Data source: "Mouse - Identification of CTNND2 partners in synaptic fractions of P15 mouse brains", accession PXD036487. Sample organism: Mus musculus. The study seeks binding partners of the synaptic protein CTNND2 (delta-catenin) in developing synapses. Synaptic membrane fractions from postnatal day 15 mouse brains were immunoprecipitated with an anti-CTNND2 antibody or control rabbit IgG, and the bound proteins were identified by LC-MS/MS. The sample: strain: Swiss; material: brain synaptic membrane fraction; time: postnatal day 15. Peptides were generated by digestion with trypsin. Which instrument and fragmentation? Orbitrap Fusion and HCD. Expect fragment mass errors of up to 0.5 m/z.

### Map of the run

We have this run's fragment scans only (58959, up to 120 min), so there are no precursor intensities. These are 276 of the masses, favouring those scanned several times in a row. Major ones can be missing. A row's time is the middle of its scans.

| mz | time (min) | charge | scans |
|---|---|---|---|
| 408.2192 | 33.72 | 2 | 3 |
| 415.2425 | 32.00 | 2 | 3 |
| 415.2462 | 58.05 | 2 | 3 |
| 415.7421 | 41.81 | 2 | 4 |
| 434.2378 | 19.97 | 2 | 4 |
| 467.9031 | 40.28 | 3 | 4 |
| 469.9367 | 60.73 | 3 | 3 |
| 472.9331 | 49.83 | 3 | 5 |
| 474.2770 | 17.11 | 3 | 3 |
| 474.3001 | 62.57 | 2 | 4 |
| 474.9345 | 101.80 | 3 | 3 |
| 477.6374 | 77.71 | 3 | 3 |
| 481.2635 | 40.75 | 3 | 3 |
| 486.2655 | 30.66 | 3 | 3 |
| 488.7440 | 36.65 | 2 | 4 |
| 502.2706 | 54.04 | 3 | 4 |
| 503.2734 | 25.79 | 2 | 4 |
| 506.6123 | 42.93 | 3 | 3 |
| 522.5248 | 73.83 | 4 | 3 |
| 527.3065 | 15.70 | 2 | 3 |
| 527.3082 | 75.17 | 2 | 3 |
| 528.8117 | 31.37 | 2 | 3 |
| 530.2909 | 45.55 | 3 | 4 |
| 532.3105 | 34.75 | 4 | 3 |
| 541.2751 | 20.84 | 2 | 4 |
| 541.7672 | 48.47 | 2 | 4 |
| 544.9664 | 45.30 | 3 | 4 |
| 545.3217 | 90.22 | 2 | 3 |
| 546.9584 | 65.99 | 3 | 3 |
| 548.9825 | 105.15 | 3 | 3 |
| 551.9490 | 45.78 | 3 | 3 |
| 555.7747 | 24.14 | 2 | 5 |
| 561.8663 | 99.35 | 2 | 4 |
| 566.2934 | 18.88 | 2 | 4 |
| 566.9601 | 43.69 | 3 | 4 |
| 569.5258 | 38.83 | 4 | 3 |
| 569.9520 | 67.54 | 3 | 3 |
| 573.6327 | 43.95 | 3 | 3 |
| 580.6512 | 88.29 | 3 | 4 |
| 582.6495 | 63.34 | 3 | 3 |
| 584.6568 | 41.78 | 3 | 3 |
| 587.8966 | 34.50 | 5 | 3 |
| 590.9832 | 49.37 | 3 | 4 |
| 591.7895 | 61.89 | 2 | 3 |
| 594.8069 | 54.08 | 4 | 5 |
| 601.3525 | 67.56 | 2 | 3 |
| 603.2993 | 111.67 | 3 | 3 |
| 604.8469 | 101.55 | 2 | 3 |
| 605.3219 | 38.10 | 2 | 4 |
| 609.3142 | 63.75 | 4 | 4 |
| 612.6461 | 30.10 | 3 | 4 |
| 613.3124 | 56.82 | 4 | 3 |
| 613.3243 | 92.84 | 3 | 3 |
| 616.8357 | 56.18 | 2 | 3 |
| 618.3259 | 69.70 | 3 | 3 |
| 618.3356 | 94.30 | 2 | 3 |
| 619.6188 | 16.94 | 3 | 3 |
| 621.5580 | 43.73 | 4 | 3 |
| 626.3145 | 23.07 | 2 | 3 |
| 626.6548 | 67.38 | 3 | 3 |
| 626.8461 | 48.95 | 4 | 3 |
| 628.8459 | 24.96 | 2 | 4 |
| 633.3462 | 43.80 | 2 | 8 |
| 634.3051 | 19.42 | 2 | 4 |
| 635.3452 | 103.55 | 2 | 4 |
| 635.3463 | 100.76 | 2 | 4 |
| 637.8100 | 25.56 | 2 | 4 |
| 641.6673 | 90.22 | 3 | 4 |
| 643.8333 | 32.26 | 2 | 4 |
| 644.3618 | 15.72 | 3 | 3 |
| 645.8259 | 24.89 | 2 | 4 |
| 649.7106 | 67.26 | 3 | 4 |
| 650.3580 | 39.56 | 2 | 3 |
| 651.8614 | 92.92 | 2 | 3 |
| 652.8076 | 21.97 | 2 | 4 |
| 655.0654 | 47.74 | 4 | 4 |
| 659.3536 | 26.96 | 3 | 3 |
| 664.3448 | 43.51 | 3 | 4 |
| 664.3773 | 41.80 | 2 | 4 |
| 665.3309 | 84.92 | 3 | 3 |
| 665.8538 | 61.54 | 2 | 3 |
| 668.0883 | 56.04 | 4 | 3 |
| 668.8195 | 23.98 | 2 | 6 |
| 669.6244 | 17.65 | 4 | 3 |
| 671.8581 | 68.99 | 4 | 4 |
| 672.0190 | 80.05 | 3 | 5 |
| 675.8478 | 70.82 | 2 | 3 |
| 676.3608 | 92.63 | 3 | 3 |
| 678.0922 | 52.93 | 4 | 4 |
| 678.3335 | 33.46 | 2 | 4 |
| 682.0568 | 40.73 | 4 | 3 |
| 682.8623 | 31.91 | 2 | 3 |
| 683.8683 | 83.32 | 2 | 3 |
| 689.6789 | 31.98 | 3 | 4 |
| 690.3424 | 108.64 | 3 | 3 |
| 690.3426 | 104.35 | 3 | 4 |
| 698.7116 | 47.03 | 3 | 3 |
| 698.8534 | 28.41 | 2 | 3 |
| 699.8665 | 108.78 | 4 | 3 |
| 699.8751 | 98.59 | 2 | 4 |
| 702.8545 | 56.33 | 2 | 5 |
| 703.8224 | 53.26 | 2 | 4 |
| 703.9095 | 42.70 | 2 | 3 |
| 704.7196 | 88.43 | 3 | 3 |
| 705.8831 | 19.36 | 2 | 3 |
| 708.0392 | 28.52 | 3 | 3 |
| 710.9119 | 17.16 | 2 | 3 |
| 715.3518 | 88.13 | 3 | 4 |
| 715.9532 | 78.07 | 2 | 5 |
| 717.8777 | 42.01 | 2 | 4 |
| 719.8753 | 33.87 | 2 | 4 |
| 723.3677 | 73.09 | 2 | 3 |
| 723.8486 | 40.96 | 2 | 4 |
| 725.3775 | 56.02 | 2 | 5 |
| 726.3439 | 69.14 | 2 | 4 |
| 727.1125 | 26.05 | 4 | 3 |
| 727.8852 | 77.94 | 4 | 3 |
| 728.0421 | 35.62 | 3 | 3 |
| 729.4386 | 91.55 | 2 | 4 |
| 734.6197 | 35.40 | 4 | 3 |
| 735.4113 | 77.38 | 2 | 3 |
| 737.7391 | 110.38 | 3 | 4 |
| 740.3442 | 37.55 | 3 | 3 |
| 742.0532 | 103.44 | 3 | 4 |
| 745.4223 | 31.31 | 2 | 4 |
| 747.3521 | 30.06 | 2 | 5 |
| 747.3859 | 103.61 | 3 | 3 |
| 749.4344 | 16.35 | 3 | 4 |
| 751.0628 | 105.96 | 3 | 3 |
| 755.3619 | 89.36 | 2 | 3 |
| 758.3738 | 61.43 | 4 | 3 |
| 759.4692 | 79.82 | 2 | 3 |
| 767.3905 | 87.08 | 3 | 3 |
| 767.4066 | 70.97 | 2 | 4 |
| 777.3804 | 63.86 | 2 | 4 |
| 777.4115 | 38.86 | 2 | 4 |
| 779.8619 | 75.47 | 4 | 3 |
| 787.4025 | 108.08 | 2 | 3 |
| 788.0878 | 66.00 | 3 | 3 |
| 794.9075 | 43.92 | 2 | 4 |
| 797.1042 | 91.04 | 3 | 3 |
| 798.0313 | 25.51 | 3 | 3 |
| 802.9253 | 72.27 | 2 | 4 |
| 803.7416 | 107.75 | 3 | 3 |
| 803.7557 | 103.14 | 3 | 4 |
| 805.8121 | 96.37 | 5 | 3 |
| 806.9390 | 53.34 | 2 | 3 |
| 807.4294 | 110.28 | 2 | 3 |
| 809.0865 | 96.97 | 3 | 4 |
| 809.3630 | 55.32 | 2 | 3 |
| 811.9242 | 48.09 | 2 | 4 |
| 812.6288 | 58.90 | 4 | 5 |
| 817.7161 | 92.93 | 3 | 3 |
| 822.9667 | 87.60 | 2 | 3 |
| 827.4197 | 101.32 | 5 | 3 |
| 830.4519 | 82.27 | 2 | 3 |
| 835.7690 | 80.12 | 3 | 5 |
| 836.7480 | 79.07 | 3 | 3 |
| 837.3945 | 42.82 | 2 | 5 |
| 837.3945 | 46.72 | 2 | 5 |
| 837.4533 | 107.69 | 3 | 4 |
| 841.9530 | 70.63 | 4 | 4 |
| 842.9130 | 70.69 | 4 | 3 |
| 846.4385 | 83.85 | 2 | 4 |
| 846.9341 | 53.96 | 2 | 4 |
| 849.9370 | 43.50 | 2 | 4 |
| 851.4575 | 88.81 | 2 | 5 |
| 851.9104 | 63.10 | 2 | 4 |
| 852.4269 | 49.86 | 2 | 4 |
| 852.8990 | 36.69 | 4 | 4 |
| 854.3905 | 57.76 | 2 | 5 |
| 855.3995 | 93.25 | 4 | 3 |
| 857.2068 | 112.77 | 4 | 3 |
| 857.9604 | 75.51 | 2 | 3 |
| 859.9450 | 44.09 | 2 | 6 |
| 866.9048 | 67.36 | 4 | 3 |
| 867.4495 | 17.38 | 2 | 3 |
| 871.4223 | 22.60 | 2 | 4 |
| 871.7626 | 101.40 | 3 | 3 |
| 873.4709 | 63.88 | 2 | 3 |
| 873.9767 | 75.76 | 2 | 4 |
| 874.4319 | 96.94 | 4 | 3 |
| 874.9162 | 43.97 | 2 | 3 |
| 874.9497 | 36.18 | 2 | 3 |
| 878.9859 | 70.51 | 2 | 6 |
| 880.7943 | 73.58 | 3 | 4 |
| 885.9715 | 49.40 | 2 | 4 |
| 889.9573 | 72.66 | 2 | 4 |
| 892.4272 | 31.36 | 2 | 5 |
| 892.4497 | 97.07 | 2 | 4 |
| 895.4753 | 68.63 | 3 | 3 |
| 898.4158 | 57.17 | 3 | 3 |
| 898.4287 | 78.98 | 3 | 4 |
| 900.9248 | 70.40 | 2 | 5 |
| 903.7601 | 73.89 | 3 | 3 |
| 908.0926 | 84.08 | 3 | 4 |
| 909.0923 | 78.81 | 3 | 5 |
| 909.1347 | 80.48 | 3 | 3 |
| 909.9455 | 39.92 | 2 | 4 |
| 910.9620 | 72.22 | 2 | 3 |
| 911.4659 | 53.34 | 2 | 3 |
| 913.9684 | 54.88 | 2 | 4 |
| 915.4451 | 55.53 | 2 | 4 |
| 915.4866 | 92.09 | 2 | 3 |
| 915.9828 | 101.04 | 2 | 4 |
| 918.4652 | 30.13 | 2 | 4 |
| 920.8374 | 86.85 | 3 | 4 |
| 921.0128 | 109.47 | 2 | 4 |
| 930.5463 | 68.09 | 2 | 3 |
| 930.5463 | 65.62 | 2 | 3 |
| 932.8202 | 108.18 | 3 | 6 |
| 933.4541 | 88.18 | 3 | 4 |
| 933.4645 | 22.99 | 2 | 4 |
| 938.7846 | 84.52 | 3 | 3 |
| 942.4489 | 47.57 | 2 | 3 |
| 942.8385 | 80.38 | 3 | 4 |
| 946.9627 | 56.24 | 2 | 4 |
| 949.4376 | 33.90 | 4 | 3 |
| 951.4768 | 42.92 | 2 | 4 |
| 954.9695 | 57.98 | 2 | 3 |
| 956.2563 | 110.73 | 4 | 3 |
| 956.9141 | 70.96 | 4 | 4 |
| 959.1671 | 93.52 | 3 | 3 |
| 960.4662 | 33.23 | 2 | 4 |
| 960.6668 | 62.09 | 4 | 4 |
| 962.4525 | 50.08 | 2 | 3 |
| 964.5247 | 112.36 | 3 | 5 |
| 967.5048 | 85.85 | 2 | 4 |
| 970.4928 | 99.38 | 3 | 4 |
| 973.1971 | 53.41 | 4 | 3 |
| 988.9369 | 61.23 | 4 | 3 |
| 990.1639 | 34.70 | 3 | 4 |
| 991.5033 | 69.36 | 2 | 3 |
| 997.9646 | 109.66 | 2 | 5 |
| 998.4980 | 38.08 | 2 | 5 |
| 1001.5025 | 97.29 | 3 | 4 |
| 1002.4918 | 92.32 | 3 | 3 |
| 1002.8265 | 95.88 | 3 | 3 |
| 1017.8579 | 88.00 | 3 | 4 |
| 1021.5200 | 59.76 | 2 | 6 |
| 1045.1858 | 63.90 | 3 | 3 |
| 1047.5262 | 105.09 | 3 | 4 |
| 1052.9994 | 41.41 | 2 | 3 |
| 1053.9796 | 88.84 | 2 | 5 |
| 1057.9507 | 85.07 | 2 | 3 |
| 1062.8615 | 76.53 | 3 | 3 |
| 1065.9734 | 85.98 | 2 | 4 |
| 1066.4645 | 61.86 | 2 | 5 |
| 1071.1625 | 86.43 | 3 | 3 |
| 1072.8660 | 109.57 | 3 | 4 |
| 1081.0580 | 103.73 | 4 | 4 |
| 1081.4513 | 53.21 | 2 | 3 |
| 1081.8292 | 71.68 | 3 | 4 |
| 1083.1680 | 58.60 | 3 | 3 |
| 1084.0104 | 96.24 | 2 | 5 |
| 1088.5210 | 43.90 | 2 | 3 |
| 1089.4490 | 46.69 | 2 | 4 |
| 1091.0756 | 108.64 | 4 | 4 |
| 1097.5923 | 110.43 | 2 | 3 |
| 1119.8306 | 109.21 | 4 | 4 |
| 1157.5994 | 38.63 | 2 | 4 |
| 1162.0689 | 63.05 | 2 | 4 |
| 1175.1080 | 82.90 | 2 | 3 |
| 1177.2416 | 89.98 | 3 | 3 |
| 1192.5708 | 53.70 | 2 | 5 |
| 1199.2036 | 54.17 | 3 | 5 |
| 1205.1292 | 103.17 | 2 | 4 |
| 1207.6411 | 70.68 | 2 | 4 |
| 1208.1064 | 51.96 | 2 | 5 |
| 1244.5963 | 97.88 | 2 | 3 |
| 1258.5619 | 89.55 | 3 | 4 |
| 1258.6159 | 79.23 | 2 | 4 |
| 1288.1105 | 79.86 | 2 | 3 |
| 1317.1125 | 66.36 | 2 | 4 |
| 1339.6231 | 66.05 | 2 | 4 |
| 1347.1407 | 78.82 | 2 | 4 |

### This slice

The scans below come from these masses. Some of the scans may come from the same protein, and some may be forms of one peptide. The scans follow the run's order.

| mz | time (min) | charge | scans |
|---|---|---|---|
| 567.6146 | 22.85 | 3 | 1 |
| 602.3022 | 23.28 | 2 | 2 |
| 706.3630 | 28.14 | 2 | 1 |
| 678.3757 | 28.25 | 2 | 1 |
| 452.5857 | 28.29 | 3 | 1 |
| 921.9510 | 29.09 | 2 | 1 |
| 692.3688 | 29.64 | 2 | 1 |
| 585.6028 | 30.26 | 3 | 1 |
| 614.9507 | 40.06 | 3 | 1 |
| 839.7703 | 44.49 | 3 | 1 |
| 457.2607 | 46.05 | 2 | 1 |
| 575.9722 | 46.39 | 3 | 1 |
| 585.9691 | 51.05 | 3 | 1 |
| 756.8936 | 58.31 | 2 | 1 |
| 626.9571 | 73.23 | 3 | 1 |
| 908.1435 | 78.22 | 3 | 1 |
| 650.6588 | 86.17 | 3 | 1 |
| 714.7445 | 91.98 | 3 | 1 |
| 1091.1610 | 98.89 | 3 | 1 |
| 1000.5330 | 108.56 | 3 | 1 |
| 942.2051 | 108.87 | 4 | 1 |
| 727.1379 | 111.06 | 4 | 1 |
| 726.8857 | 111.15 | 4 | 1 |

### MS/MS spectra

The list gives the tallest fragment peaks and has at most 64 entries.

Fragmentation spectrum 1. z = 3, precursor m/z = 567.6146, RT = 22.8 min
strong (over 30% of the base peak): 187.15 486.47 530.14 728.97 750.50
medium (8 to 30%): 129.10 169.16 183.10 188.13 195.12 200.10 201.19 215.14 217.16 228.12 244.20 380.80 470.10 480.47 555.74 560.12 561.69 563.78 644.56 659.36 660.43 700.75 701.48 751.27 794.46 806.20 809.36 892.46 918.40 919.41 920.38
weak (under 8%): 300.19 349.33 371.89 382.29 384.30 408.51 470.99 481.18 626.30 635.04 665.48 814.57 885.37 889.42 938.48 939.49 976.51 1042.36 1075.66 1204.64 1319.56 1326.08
Fragment annotation: y1-H2O at 129.10 | a2 at 217.16 | y6++ at 380.80 | b3 at 382.29 | y12+++ at 486.47 | y4 or y13+++ at 530.14 | prec-H2O+++ at 561.69 | b5 at 626.30 | y5 at 659.36 | y11++ at 660.43 | y12++ at 728.97 | y13++ at 794.46 | y7 at 889.42 | y8 at 976.51 | b9 at 1042.36 | y9 at 1075.66 | y10 at 1204.64 | y11 at 1319.56
Proposed peptide: IMHDEVSETENIRK (secure)
From: Ras-specific guanine nucleotide-releasing factor 1 (Rasgrf1, P27671)

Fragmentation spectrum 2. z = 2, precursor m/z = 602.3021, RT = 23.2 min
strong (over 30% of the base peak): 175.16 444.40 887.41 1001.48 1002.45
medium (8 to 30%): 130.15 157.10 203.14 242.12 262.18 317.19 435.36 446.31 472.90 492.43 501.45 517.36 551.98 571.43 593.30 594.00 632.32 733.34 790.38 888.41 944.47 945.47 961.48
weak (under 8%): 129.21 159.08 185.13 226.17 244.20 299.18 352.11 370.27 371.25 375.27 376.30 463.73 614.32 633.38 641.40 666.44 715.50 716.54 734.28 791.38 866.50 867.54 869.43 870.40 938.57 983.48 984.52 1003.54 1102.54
Fragment annotation: y1-H2O at 157.10 | y1 or a2 at 175.16 | b2-H2O at 185.13 | b2 at 203.14 | b3-H2O at 242.12 | y2-H2O at 244.20 | y2 at 262.18 | b4-H2O at 299.18 | b4 at 317.19 | y3 at 375.27 | y9-H2O++ at 435.36 | y9++ at 444.40 | y4 at 446.31 | y10-H2O++ at 463.73 | y10++ at 472.90 | y11-H2O++ at 492.43 | y11++ at 501.45 | y5 at 517.36 | y12++ at 551.98 | prec-H2O++ at 593.30 | y6-H2O at 614.32 | y6 at 632.32 | y6 13C at 633.38 | y7-H2O at 715.50 | y7 at 733.34 | y7 13C at 734.28 | y8 at 790.38 | y8 13C at 791.38 | y9-H2O at 869.43 | y9 at 887.41 | y9 13C at 888.41 | y10 at 944.47 | y10 13C at 945.47 | y11-H2O at 983.48 | y11-NH3 at 984.52 | y11 at 1001.48 | y11 13C at 1002.45 | y12 at 1102.54
Proposed peptide: TTGGPGTDAALSR (secure)
From: Dendrin (Ddn, Q80TS7)

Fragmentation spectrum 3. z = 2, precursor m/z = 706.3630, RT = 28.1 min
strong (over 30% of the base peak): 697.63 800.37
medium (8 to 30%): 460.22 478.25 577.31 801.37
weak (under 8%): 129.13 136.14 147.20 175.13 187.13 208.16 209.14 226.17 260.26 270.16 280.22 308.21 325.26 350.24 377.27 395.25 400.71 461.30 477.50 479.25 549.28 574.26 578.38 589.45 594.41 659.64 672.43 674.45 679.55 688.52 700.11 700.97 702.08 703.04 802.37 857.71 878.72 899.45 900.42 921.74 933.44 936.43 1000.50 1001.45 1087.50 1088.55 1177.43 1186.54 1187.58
Fragment annotation: y1 at 175.13 | b2-H2O at 208.16 | b3-NH3 at 308.21 | b3 at 325.26 | y8++ at 400.71 | y6 at 574.26 | prec-H2O++ at 697.63 | y8 at 800.37 | y8 13C at 801.37 | y9 at 899.45 | y9 13C at 900.42 | y10 at 1000.50 | y10 13C at 1001.45 | y11 at 1087.50 | y11 13C at 1088.55 | y12 at 1186.54 | y12 13C at 1187.58
Proposed peptide: QPVSTVPEGPASSR (secure)
From: Apical junction component 1 homolog (Ajm1, A2AJA9)

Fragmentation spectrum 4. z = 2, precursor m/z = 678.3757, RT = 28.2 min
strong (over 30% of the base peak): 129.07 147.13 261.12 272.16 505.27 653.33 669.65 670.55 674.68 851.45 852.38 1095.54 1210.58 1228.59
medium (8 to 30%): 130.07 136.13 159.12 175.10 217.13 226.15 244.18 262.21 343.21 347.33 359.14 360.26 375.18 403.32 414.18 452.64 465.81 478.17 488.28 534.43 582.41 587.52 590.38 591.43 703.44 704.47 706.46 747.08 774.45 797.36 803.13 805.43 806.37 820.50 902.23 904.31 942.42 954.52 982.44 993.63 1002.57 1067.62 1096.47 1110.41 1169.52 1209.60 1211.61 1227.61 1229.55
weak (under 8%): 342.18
Fragment annotation: y1-H2O at 129.07 | y1 at 147.13 | a2 at 159.12 | y2 at 261.12 | b4 at 414.18 | y4 at 505.27 | b6 at 582.41 | b7 at 653.33 | prec-H2O++ at 669.65 | y6 at 703.44 | y6 13C at 704.47 | y7 at 774.45 | b9 at 851.45 | b9 13C at 852.38 | y9 at 942.42 | a11 at 1067.62 | b11 at 1095.54 | b11 13C at 1096.47 | y11 at 1169.52 | b12 at 1209.60
Proposed peptide: SVARPAAPTPFNK (secure)
From: Apical junction component 1 homolog (Ajm1, A2AJA9)

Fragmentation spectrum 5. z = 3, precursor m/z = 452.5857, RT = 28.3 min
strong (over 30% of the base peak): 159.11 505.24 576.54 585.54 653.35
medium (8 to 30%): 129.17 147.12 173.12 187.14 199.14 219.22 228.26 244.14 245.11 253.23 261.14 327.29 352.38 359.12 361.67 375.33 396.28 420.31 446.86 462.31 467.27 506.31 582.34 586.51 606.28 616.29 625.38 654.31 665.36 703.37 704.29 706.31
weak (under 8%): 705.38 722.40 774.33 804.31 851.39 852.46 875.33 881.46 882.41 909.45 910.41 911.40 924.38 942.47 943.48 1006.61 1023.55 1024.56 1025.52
The same neutral mass as scan 4, at another charge and at about the same time. The peaks in common include scan 4's b7, b9, y1, y2, y4, y6, y7 and y9.
Fragment annotation: y1-H2O at 129.17 | y1 at 147.12 | a2 at 159.11 | b2 at 187.14 | y2-NH3 at 244.14 | y4++ at 253.23 | y2 at 261.14 | b7++ at 327.29 | y6++ at 352.38 | b4-H2O at 396.28 | prec-H2O+++ at 446.86 | y4 at 505.24 | y4 13C at 506.31 | y11-H2O++ at 576.54 | b6 at 582.34 | y11++ at 585.54 | y5 at 606.28 | b7 at 653.35 | b7 13C at 654.31 | y6 at 703.37 | y6 13C at 704.29 | a8 at 722.40 | y7 at 774.33 | b9 at 851.39 | b9 13C at 852.46 | y9 at 942.47 | y9 13C at 943.48
Proposed peptide: SVARPAAPTPFNK (secure)
From: Apical junction component 1 homolog (Ajm1, A2AJA9)

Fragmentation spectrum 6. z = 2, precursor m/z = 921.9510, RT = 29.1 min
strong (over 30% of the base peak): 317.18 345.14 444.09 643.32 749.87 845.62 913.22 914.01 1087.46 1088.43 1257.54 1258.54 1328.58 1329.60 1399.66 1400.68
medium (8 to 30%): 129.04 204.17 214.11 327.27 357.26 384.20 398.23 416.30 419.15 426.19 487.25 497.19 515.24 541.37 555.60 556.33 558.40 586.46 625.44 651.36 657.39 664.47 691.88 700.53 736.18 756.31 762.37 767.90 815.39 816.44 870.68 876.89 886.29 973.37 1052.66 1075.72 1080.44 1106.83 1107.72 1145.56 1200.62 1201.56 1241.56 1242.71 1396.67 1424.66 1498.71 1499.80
Fragment annotation: y1-H2O at 129.04 | y2 or a3 at 204.17 | b3-H2O at 214.11 | a4 at 317.18 | b4-H2O at 327.27 | b4 at 345.14 | a5 at 416.30 | y4 at 419.15 | b5-H2O at 426.19 | b5 at 444.09 | a6 or y10++ at 487.25 | b6-H2O at 497.19 | b6 at 515.24 | y5 at 556.33 | a7 at 558.40 | y6 or b8 at 643.32 | y15++ at 700.53 | y16++ at 749.87 | b9 at 756.31 | y8 at 815.39 | y9 at 886.29 | prec-H2O++ at 913.22 | y10 at 973.37 | y11 at 1087.46 | y11 13C at 1088.43 | y12 or b14 at 1200.62 | y13 at 1257.54 | y13 13C at 1258.54 | y14 at 1328.58 | y14 13C at 1329.60 | a16 at 1396.67 | y15 at 1399.66 | y15 13C at 1400.68 | b16 at 1424.66 | y16 at 1498.71 | y16 13C at 1499.80
Proposed peptide: SSGLVAAGLNSAGDSHSQGK (secure)
From: Dendrin (Ddn, Q80TS7)

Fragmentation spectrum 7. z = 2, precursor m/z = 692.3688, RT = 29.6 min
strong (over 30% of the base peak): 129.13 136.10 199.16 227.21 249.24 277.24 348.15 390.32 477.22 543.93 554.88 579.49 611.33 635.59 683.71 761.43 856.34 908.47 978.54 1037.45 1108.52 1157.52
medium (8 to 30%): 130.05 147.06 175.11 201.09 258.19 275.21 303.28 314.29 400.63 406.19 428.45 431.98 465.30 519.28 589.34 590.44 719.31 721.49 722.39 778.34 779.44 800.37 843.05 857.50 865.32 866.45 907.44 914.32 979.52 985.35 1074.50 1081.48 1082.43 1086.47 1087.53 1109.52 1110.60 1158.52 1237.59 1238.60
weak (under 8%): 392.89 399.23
Fragment annotation: y1-H2O at 129.13 | y1 at 147.06 | a2 at 199.16 | b2 at 227.21 | y2-NH3 at 258.19 | y2 at 275.21 | b4 at 399.23 | y3 at 406.19 | y4 at 519.28 | y9++ at 543.93 | y10++ at 579.49 | prec-H2O++ at 683.71 | y6 at 719.31 | y7 at 856.34 | y7 13C at 857.50 | b8 at 865.32 | b8 13C at 866.45 | b9 at 978.54 | b9 13C at 979.52 | y8 at 985.35 | y9 at 1086.47 | y9 13C at 1087.53 | y10 at 1157.52 | y10 13C at 1158.52 | b11 at 1237.59
Proposed peptide: ILATEHEALMQK (secure)
From: Ras-specific guanine nucleotide-releasing factor 1 (Rasgrf1, P27671)

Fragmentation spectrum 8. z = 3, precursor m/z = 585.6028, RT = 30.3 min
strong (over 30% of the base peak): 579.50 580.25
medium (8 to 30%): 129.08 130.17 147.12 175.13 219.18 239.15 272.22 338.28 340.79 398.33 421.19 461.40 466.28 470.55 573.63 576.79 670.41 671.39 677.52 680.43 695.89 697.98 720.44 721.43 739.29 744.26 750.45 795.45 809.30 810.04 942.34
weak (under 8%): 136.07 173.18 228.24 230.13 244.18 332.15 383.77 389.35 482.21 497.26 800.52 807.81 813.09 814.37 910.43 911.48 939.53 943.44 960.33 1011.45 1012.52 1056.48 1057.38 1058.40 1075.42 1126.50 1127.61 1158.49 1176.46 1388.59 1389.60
Fragment annotation: imm. Y at 136.07 | y1 at 175.13 | b2 at 239.15 | y2 at 338.28 | y5++ at 340.79 | y6++ at 398.33 | y3 at 466.28 | b4 at 482.21 | y8-H2O++ at 497.26 | y4 at 579.50 | y5 at 680.43 | b6 at 744.26 | y6 at 795.45 | y13-H2O++ at 800.52 | y13++ at 809.30 | y7 at 910.43 | y7 13C at 911.48 | b8-H2O at 942.34 | b8-H2O 13C at 943.44 | b8 at 960.33 | y8 at 1011.45 | b9 at 1075.42 | y9 at 1126.50 | b10-H2O at 1158.49 | b10 at 1176.46 | y11 at 1388.59 | y11 13C at 1389.60
Proposed peptide: HTQDFDTDDTLKYR (secure)
From: Ras-specific guanine nucleotide-releasing factor 1 (Rasgrf1, P27671)

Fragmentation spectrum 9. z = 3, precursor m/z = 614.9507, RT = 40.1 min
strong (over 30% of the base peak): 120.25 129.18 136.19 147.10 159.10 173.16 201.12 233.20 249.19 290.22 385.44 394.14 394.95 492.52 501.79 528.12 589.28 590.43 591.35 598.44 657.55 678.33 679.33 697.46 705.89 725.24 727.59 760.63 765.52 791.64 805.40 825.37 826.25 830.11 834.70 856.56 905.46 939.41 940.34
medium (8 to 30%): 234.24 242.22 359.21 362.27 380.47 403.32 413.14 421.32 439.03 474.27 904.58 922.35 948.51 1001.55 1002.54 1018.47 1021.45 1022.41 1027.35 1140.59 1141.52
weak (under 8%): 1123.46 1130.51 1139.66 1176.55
Fragment annotation: imm. F at 120.25 | imm. Y at 136.19 | y1 at 147.10 | y3 at 362.27 | b3 at 394.14 | b6++ at 403.32 | y7++ at 413.14 | y6 at 678.33 | y6 13C at 679.33 | y12++ at 725.24 | b6 at 805.40 | y7 at 825.37 | y7 13C at 826.25 | b7 at 904.58 | y8-NH3 at 922.35 | y8 at 939.41 | y8 13C at 940.34 | b8 at 1018.47 | y9-NH3 at 1021.45 | y10 at 1139.66
Proposed peptide: QQHYFTVNFSNDSQK (secure)
From: Ras-specific guanine nucleotide-releasing factor 1 (Rasgrf1, P27671)

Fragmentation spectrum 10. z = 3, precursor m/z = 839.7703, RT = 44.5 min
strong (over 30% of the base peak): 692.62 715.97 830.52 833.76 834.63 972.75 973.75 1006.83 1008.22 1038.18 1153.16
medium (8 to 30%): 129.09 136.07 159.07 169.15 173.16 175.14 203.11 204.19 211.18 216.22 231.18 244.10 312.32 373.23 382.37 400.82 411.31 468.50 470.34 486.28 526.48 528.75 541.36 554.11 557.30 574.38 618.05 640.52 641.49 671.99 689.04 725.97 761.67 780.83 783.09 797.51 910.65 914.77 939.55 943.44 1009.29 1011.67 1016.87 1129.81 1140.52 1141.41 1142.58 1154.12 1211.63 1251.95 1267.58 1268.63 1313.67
Against scan 3, the neutral mass is about 1105.58 Da heavier. Shared peaks include that scan's y1, y6 and y8++.
Fragment annotation: imm. W at 159.07 | y1 at 175.14 | a2 at 216.22 | b2 or y2-H2O at 244.10 | b3 at 373.23 | y8++ at 400.82 | b4 at 486.28 | b10++ at 554.11 | y6-NH3 at 557.30 | y6 at 574.38 | b11++ at 618.05 | b6 at 640.52 | b13++ or y21+++ at 715.97 | y18++ at 939.55 | b18++ at 972.75 | y20++ at 1016.87
Proposed peptide: GWELPGGRPRQPVSTVPEGPASSR (probable)
From: Apical junction component 1 homolog (Ajm1, A2AJA9)

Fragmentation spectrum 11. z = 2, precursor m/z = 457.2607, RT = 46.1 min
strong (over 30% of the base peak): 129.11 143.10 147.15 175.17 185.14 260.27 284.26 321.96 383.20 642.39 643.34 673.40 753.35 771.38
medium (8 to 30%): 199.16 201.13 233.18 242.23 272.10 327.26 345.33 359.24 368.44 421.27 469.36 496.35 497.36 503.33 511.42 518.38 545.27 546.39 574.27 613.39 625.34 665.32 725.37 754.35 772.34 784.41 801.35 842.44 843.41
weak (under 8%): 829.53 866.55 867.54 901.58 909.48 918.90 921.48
Fragment annotation: y1-H2O at 129.11 | b2 at 143.10 | y1 at 147.15 | y2-H2O at 242.23 | y2 at 260.27 | b3 at 272.10 | y5++ at 321.96 | y3 at 359.24 | y4 at 545.27 | y5-NH3 at 625.34 | y5 at 642.39 | y5 13C at 643.34 | y6 at 771.38 | y6 13C at 772.34 | y7 at 842.44
Proposed peptide: AAEPWVLK (secure)
From: Microtubule cross-linking factor 2 (Mtcl2, E1U8D0)

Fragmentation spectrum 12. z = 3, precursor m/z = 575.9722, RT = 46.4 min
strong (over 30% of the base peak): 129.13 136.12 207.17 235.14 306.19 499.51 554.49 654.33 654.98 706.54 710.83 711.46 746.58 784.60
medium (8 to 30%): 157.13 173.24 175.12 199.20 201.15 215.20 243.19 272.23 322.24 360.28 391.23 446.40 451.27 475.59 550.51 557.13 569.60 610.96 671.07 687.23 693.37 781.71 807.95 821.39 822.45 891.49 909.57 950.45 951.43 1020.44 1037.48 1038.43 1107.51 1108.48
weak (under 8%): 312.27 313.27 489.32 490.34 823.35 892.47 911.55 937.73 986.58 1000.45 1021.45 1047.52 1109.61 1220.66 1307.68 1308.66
Fragment annotation: imm. Y at 136.12 | y1-H2O at 157.13 | y1 at 175.12 | a2 at 207.17 | y2-NH3 at 215.20 | b2 at 235.14 | b3 at 306.19 | y3 at 360.28 | a4 at 391.23 | y8++ at 446.40 | y4 at 489.32 | y10++ at 554.49 | y11++ at 610.96 | y12++ at 654.33 | b7 at 706.54 | y13++ at 710.83 | y14++ at 746.58 | y8 at 891.49 | y8 13C at 892.47 | y9 at 1020.44 | y9 13C at 1021.45 | y10 at 1107.51 | y10 13C at 1108.48 | y11 at 1220.66 | y12 at 1307.68 | y12 13C at 1308.66
Proposed peptide: YAALSLSETSLTEKGR (secure)
From: Apical junction component 1 homolog (Ajm1, A2AJA9)

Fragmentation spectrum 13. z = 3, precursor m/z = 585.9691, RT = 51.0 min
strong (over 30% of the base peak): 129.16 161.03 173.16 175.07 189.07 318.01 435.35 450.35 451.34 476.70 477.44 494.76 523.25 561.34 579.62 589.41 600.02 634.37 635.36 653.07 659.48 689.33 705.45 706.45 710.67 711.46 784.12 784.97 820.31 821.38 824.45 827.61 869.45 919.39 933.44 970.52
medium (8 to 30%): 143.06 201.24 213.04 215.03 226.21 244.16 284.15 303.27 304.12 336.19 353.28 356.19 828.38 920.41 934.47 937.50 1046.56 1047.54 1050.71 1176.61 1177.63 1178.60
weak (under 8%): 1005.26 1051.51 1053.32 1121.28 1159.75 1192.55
Fragment annotation: no ion series assigned
Proposed peptide: unidentified

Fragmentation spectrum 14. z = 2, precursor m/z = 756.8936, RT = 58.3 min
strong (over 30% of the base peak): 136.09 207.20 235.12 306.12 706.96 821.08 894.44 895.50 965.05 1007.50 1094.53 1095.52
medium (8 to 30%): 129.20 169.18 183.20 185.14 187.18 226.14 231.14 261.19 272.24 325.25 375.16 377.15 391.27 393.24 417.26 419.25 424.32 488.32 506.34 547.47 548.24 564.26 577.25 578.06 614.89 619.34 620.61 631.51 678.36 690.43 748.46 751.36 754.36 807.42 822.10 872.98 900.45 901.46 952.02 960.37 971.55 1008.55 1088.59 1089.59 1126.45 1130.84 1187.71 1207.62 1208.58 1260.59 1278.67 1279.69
Against scan 12, this peptide measures about 213.12 Da lighter. The peaks in common include scan 12's b2 and b3. Shifted by that mass: scan 12's y8 to 678.36 (y6 here), y9 to 807.42 (y7 here), y10 to 894.44 (y8 here), y11 to 1007.50 (y9 here), y12 to 1094.53 (y10 here).
Fragment annotation: a2 at 207.20 | b2 at 235.12 | b3 at 306.12 | y3 at 377.15 | a4 at 391.27 | b4 at 419.25 | b5-H2O at 488.32 | b5 at 506.34 | y5 at 577.25 | b6 at 619.34 | y6 at 678.36 | y7 at 807.42 | y8 at 894.44 | y8 13C at 895.50 | y9 at 1007.50 | y9 13C at 1008.55 | y10 at 1094.53 | y10 13C at 1095.52 | y11 at 1207.62 | y11 13C at 1208.58 | y12 at 1278.67 | y12 13C at 1279.69
Proposed peptide: YAALSLSETSLTEK (secure)
From: Apical junction component 1 homolog (Ajm1, A2AJA9)

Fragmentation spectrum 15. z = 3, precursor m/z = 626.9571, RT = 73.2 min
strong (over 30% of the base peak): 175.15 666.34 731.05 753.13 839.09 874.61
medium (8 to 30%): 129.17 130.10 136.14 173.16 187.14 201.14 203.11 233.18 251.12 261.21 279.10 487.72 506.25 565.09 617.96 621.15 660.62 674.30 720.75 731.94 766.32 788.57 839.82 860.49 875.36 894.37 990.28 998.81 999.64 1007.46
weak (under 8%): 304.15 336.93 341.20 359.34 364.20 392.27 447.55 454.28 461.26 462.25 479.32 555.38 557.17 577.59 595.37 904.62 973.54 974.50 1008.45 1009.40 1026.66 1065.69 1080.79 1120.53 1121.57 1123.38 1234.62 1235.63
Fragment annotation: y1 at 175.15 | b2 at 203.11 | y2-NH3 at 261.21 | b3 at 304.15 | y3-NH3 at 392.27 | y12+++ at 487.72 | y4 at 506.25 | b10++ at 557.17 | y10++ at 617.96 | prec-H2O+++ at 621.15 | y12++ at 731.05 | y6 at 766.32 | y13++ at 788.57 | y14++ at 839.09 | y15++ at 874.61 | y7 at 894.37 | y8 at 1007.46 | y8 13C at 1008.45 | y9 at 1120.53 | y9 13C at 1121.57 | y10 at 1234.62
Proposed peptide: MATDPENIIKEMPMCR (secure)
From: Synaptophysin (Syp, Q62277)

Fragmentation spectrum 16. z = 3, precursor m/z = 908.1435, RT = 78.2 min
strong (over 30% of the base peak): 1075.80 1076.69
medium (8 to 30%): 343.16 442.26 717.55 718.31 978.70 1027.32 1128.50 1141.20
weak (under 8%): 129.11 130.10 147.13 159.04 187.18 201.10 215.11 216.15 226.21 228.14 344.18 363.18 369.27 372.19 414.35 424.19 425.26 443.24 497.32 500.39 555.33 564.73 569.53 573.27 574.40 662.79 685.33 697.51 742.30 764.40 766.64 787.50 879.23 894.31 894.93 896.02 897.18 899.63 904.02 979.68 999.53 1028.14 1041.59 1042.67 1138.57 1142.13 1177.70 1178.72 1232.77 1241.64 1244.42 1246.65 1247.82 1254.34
Fragment annotation: imm. W at 159.04 | a2 at 187.18 | b2 at 215.11 | b3 at 343.16 | y3 at 369.27 | b4-H2O at 424.19 | b4 at 442.26 | b4 13C at 443.24 | b5-H2O at 555.33 | b5 at 573.27 | b5 13C at 574.40 | y22+++ at 717.55 | y20++ at 978.70 | y21++ at 1027.32 | y22++ at 1075.80 | y23++ at 1141.20 | b24++ at 1177.70
Proposed peptide: TLQVMPPPAPGPLLASWHGGTGTSPPR (probable)
From: Apical junction component 1 homolog (Ajm1, A2AJA9)

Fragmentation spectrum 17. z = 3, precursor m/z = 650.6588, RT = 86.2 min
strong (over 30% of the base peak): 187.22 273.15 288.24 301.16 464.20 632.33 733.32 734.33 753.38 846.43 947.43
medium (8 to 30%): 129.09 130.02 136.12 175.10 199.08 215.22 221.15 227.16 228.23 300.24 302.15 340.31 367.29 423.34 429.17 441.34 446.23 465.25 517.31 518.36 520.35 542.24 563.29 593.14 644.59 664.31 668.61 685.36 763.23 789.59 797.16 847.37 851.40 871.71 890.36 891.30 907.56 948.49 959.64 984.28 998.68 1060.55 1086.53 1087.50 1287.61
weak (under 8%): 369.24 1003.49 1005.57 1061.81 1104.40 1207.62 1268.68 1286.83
Fragment annotation: imm. Y at 136.12 | y1 at 175.10 | a2 at 273.15 | y2 at 288.24 | b2 at 301.16 | y6++ at 367.29 | b3-H2O at 446.23 | b3 at 464.20 | y4 at 517.31 | b4 at 563.29 | y5 at 632.33 | b5 at 664.31 | y12-H2O++ at 685.36 | y6 at 733.32 | y6 13C at 734.33 | y7 at 846.43 | y7 13C at 847.37 | b7 at 890.36 | y8 at 947.43 | y8 13C at 948.49 | b8 at 1003.49 | y9 at 1060.55 | b9-H2O at 1086.53 | b9-NH3 at 1087.50 | b9 at 1104.40 | y11-H2O at 1268.68 | y11 at 1286.83
Proposed peptide: NWYVTPEITITDNDLR (secure)
From: Apical junction component 1 homolog (Ajm1, A2AJA9)

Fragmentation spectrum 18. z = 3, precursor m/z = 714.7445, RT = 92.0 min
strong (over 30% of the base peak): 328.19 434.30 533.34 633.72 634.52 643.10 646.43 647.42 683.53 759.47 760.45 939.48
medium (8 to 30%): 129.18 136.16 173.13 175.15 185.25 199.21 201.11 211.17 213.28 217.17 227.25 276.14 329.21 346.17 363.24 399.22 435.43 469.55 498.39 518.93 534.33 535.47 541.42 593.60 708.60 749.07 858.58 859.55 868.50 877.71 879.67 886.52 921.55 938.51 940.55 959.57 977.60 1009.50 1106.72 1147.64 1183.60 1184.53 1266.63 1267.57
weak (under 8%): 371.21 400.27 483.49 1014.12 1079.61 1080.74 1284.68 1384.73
Fragment annotation: y1 at 175.15 | y2 at 276.14 | y3-NH3 at 346.17 | y3 at 363.24 | a4 at 371.21 | b4 at 399.22 | b4 13C at 400.27 | y4 at 434.30 | y4 13C at 435.43 | b10++ at 518.93 | y5 at 533.34 | y5 13C at 534.33 | y11-H2O++ at 593.60 | b12++ at 643.10 | y6 at 646.43 | y6 13C at 647.42 | b13-H2O++ at 683.53 | b14++ at 749.07 | y7 at 759.47 | y7 13C at 760.45 | y8 at 858.58 | y8 13C at 859.55 | b9-H2O at 921.55 | b9 at 939.48 | b9 13C at 940.55 | y9 at 959.57 | y18-H2O++ at 977.60 | y10 at 1106.72 | b11 at 1183.60 | b12 at 1284.68
Proposed peptide: IGVEPKDSLPFTVILVASTR (secure)
From: Ras-specific guanine nucleotide-releasing factor 1 (Rasgrf1, P27671)

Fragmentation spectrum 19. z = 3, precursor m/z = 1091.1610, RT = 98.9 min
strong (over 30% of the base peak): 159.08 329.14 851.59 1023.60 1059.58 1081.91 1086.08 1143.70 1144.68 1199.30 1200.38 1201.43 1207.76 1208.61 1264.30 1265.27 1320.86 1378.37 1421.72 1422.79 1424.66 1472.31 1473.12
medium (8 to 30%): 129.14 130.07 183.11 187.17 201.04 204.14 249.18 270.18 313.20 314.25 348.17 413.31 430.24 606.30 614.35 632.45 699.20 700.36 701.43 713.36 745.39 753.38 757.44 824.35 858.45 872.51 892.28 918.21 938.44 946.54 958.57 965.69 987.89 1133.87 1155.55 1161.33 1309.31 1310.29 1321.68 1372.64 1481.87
Fragment annotation: y1-H2O at 129.14 | imm. W at 159.08 | b3 at 329.14 | y3 at 348.17 | b4 at 430.24 | y5 at 606.30 | b6-H2O at 614.35 | b6 at 632.45 | b7 at 745.39 | y6 at 753.38 | y7 at 824.35 | b8 at 858.45 | y8 at 938.44 | a9 at 958.57 | y20++ at 1143.70 | y21++ at 1207.76 | y22++ at 1264.30 | y23++ at 1320.86 | y24++ at 1378.37 | y25++ at 1421.72 | y26++ at 1472.31
Proposed peptide: AAWTSDIIQCVD(-18.01)NIRCNGLM(+15.99)MNAFEENSK (outside chance) or AAWTSDIIQCVD(-18.01)NIRCNGLMM(+15.99)NAFEENSK (outside chance)
The fragments leave the site open.
From: Ras-specific guanine nucleotide-releasing factor 1 (Rasgrf1, P27671), if the peptide is right

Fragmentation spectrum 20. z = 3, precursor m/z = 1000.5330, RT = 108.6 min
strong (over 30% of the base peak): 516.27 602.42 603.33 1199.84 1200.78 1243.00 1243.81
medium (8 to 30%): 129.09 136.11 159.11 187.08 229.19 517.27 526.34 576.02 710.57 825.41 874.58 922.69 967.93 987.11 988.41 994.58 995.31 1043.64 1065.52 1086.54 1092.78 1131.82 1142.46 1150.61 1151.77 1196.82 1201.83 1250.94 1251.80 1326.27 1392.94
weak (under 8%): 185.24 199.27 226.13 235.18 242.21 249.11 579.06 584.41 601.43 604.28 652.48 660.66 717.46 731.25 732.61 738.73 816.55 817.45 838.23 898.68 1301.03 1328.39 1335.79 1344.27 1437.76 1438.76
Fragment annotation: y1-H2O at 129.09 | imm. Y at 136.11 | b4 at 516.27 | b4 13C at 517.27 | b9++ at 526.34 | b10++ at 576.02 | y11++ at 579.06 | y6-H2O at 584.41 | y6 at 602.42 | y6 13C at 603.33 | b13-H2O++ or b6 at 710.57 | y7 at 717.46 | y8 at 816.55 | b7 at 825.41 | b16++ at 922.69 | prec-H2O+++ at 994.58 | y10 at 1043.64 | b19++ at 1092.78 | b20++ at 1142.46 | b10 at 1150.61 | b10 13C at 1151.77 | b21++ at 1199.84 | y23++ at 1243.00 | b13 at 1437.76 | b13 13C at 1438.76
Proposed peptide: (+42.01)-TRTDPPDLLVSTVYQDIKVVDPGLTSK (probable)
From: Apical junction component 1 homolog (Ajm1, A2AJA9)

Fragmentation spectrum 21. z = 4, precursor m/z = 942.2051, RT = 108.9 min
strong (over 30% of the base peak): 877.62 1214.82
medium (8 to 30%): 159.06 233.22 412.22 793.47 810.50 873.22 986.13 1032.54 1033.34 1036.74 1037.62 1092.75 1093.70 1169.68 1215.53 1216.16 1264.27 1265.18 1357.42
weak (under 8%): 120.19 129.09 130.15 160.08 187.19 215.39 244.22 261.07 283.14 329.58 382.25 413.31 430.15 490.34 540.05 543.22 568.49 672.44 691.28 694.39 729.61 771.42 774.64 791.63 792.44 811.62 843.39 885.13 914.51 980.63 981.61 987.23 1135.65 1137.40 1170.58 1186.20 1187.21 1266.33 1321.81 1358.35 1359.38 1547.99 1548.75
Fragment annotation: imm. F at 120.19 | imm. W at 159.06 | a2 at 233.22 | b2 at 261.07 | y3-H2O at 412.22 | y3 at 430.15 | b5 at 543.22 | b6 at 672.44 | y20+++ at 810.50 | y14++ at 885.13 | y16++ at 986.13 | y26+++ at 1032.54 | y17++ at 1036.74 | y18++ at 1092.75 | y30+++ at 1169.68 | y19++ at 1186.20 | y20++ at 1214.82 | y21++ at 1264.27 | y22++ at 1357.42 | y26++ at 1547.99
Proposed peptide: IFPGQEPANVWVGWITSDFHQYDTGFDLDRVR (probable)
From: Ryanodine receptor 2 (Ryr2, E9Q401)

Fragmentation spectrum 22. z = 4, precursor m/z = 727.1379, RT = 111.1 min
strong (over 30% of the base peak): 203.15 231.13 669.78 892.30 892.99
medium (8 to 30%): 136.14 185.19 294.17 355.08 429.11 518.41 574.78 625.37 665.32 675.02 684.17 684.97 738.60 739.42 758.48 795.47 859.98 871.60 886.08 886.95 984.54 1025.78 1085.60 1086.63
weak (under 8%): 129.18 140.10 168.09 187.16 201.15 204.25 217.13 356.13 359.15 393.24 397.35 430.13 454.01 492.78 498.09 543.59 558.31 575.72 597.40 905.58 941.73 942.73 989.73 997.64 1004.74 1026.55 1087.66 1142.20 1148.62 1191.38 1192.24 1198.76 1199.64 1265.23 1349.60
Fragment annotation: y1-H2O at 129.18 | a2 at 203.15 | b2 at 231.13 | y2 at 294.17 | y3 at 393.24 | y8++ at 492.78 | y9++ at 543.59 | y5-H2O at 625.37 | y18+++ at 684.17 | y6 at 758.48 | y22+++ at 859.98 | y7 at 871.60 | y23+++ at 892.30 | y16++ at 941.73 | y8 at 984.54 | y18++ at 1025.78 | y9 at 1085.60 | y9 13C at 1086.63 | y20-H2O++ at 1142.20 | y10 at 1198.76
Proposed peptide: TEPFENHPALEIAEQLTLLDHLVFK picked at isotope +1 (secure)
From: Ras-specific guanine nucleotide-releasing factor 1 (Rasgrf1, P27671)

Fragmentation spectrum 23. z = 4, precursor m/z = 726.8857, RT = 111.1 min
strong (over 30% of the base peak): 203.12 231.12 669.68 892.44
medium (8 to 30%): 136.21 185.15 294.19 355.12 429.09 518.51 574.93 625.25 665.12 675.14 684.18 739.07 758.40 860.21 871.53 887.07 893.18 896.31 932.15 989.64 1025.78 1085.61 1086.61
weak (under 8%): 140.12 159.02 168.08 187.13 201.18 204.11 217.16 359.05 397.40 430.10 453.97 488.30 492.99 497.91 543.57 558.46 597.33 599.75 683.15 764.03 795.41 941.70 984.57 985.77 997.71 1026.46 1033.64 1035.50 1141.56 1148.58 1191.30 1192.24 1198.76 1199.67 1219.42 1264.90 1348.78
Fragment annotation: a2 at 203.12 | b2 at 231.12 | y2 at 294.19 | y4-H2O at 488.30 | y8++ at 492.99 | y9++ at 543.57 | y5-H2O at 625.25 | y18+++ at 684.18 | y6 at 758.40 | y13++ at 764.03 | y22+++ at 860.21 | y7 at 871.53 | y23+++ at 892.44 | y16++ at 941.70 | y8 at 984.57 | y8 13C at 985.77 | y18++ at 1025.78 | y9 at 1085.61 | y9 13C at 1086.61 | y10 at 1198.76 | y10 13C at 1199.67
Proposed peptide: TEPFENHPALEIAEQLTLLDHLVFK (secure)
From: Ras-specific guanine nucleotide-releasing factor 1 (Rasgrf1, P27671)

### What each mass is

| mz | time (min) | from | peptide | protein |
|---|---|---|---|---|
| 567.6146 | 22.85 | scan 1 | IMHDEVSETENIRK | Rasgrf1 |
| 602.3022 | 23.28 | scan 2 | TTGGPGTDAALSR | Ddn |
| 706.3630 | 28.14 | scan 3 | QPVSTVPEGPASSR | Ajm1 |
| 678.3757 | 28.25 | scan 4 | SVARPAAPTPFNK | Ajm1 |
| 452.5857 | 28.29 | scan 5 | SVARPAAPTPFNK | Ajm1 |
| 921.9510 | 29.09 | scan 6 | SSGLVAAGLNSAGDSHSQGK | Ddn |
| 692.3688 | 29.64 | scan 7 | ILATEHEALMQK | Rasgrf1 |
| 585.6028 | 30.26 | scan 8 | HTQDFDTDDTLKYR | Rasgrf1 |
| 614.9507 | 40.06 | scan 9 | QQHYFTVNFSNDSQK | Rasgrf1 |
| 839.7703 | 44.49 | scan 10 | GWELPGGRPRQPVSTVPEGPASSR | Ajm1 |
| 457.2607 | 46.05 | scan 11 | AAEPWVLK | Mtcl2 |
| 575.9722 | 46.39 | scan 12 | YAALSLSETSLTEKGR | Ajm1 |
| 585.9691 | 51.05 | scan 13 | unassigned | - |
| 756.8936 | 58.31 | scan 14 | YAALSLSETSLTEK | Ajm1 |
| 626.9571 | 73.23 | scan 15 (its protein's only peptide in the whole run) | MATDPENIIKEMPMCR | Syp (rests on one peptide) |
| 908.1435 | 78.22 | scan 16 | TLQVMPPPAPGPLLASWHGGTGTSPPR | Ajm1 |
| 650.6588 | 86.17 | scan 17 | NWYVTPEITITDNDLR | Ajm1 |
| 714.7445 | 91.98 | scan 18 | IGVEPKDSLPFTVILVASTR | Rasgrf1 |
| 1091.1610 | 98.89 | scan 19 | AAWTSDIIQCVD(-18.01)NIRCNGLM(+15.99)MNAFEENSK (only a guess) | Rasgrf1, if the peptide is right |
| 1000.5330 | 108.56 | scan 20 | (+42.01)-TRTDPPDLLVSTVYQDIKVVDPGLTSK | Ajm1 |
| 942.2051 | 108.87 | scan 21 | IFPGQEPANVWVGWITSDFHQYDTGFDLDRVR | Ryr2 |
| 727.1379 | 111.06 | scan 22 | TEPFENHPALEIAEQLTLLDHLVFK picked at isotope +1 | Rasgrf1 |
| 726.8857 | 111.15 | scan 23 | TEPFENHPALEIAEQLTLLDHLVFK | Rasgrf1 |

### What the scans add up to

- Scans 1, 7, 8, 9, 18, 22 and 23: 6 peptides of Ras-specific guanine nucleotide-releasing factor 1 (Rasgrf1, P27671). These scans cover residues 92-106, 132-143, 426-439, 554-573, 954-967 and 1020-1044 of its 1262 residues. Scan 19 may belong here too.
- Scans 2 and 6: 2 peptides of Dendrin (Ddn, Q80TS7). These scans cover residues 317-349 of its 710 residues.
- Scans 3, 4, 5, 10, 12, 14, 16, 17 and 20: 8 peptides of Apical junction component 1 homolog (Ajm1, A2AJA9). These scans cover residues 2-28, 35-47, 411-437, 503-518, 526-541 and 550-573 of its 974 residues.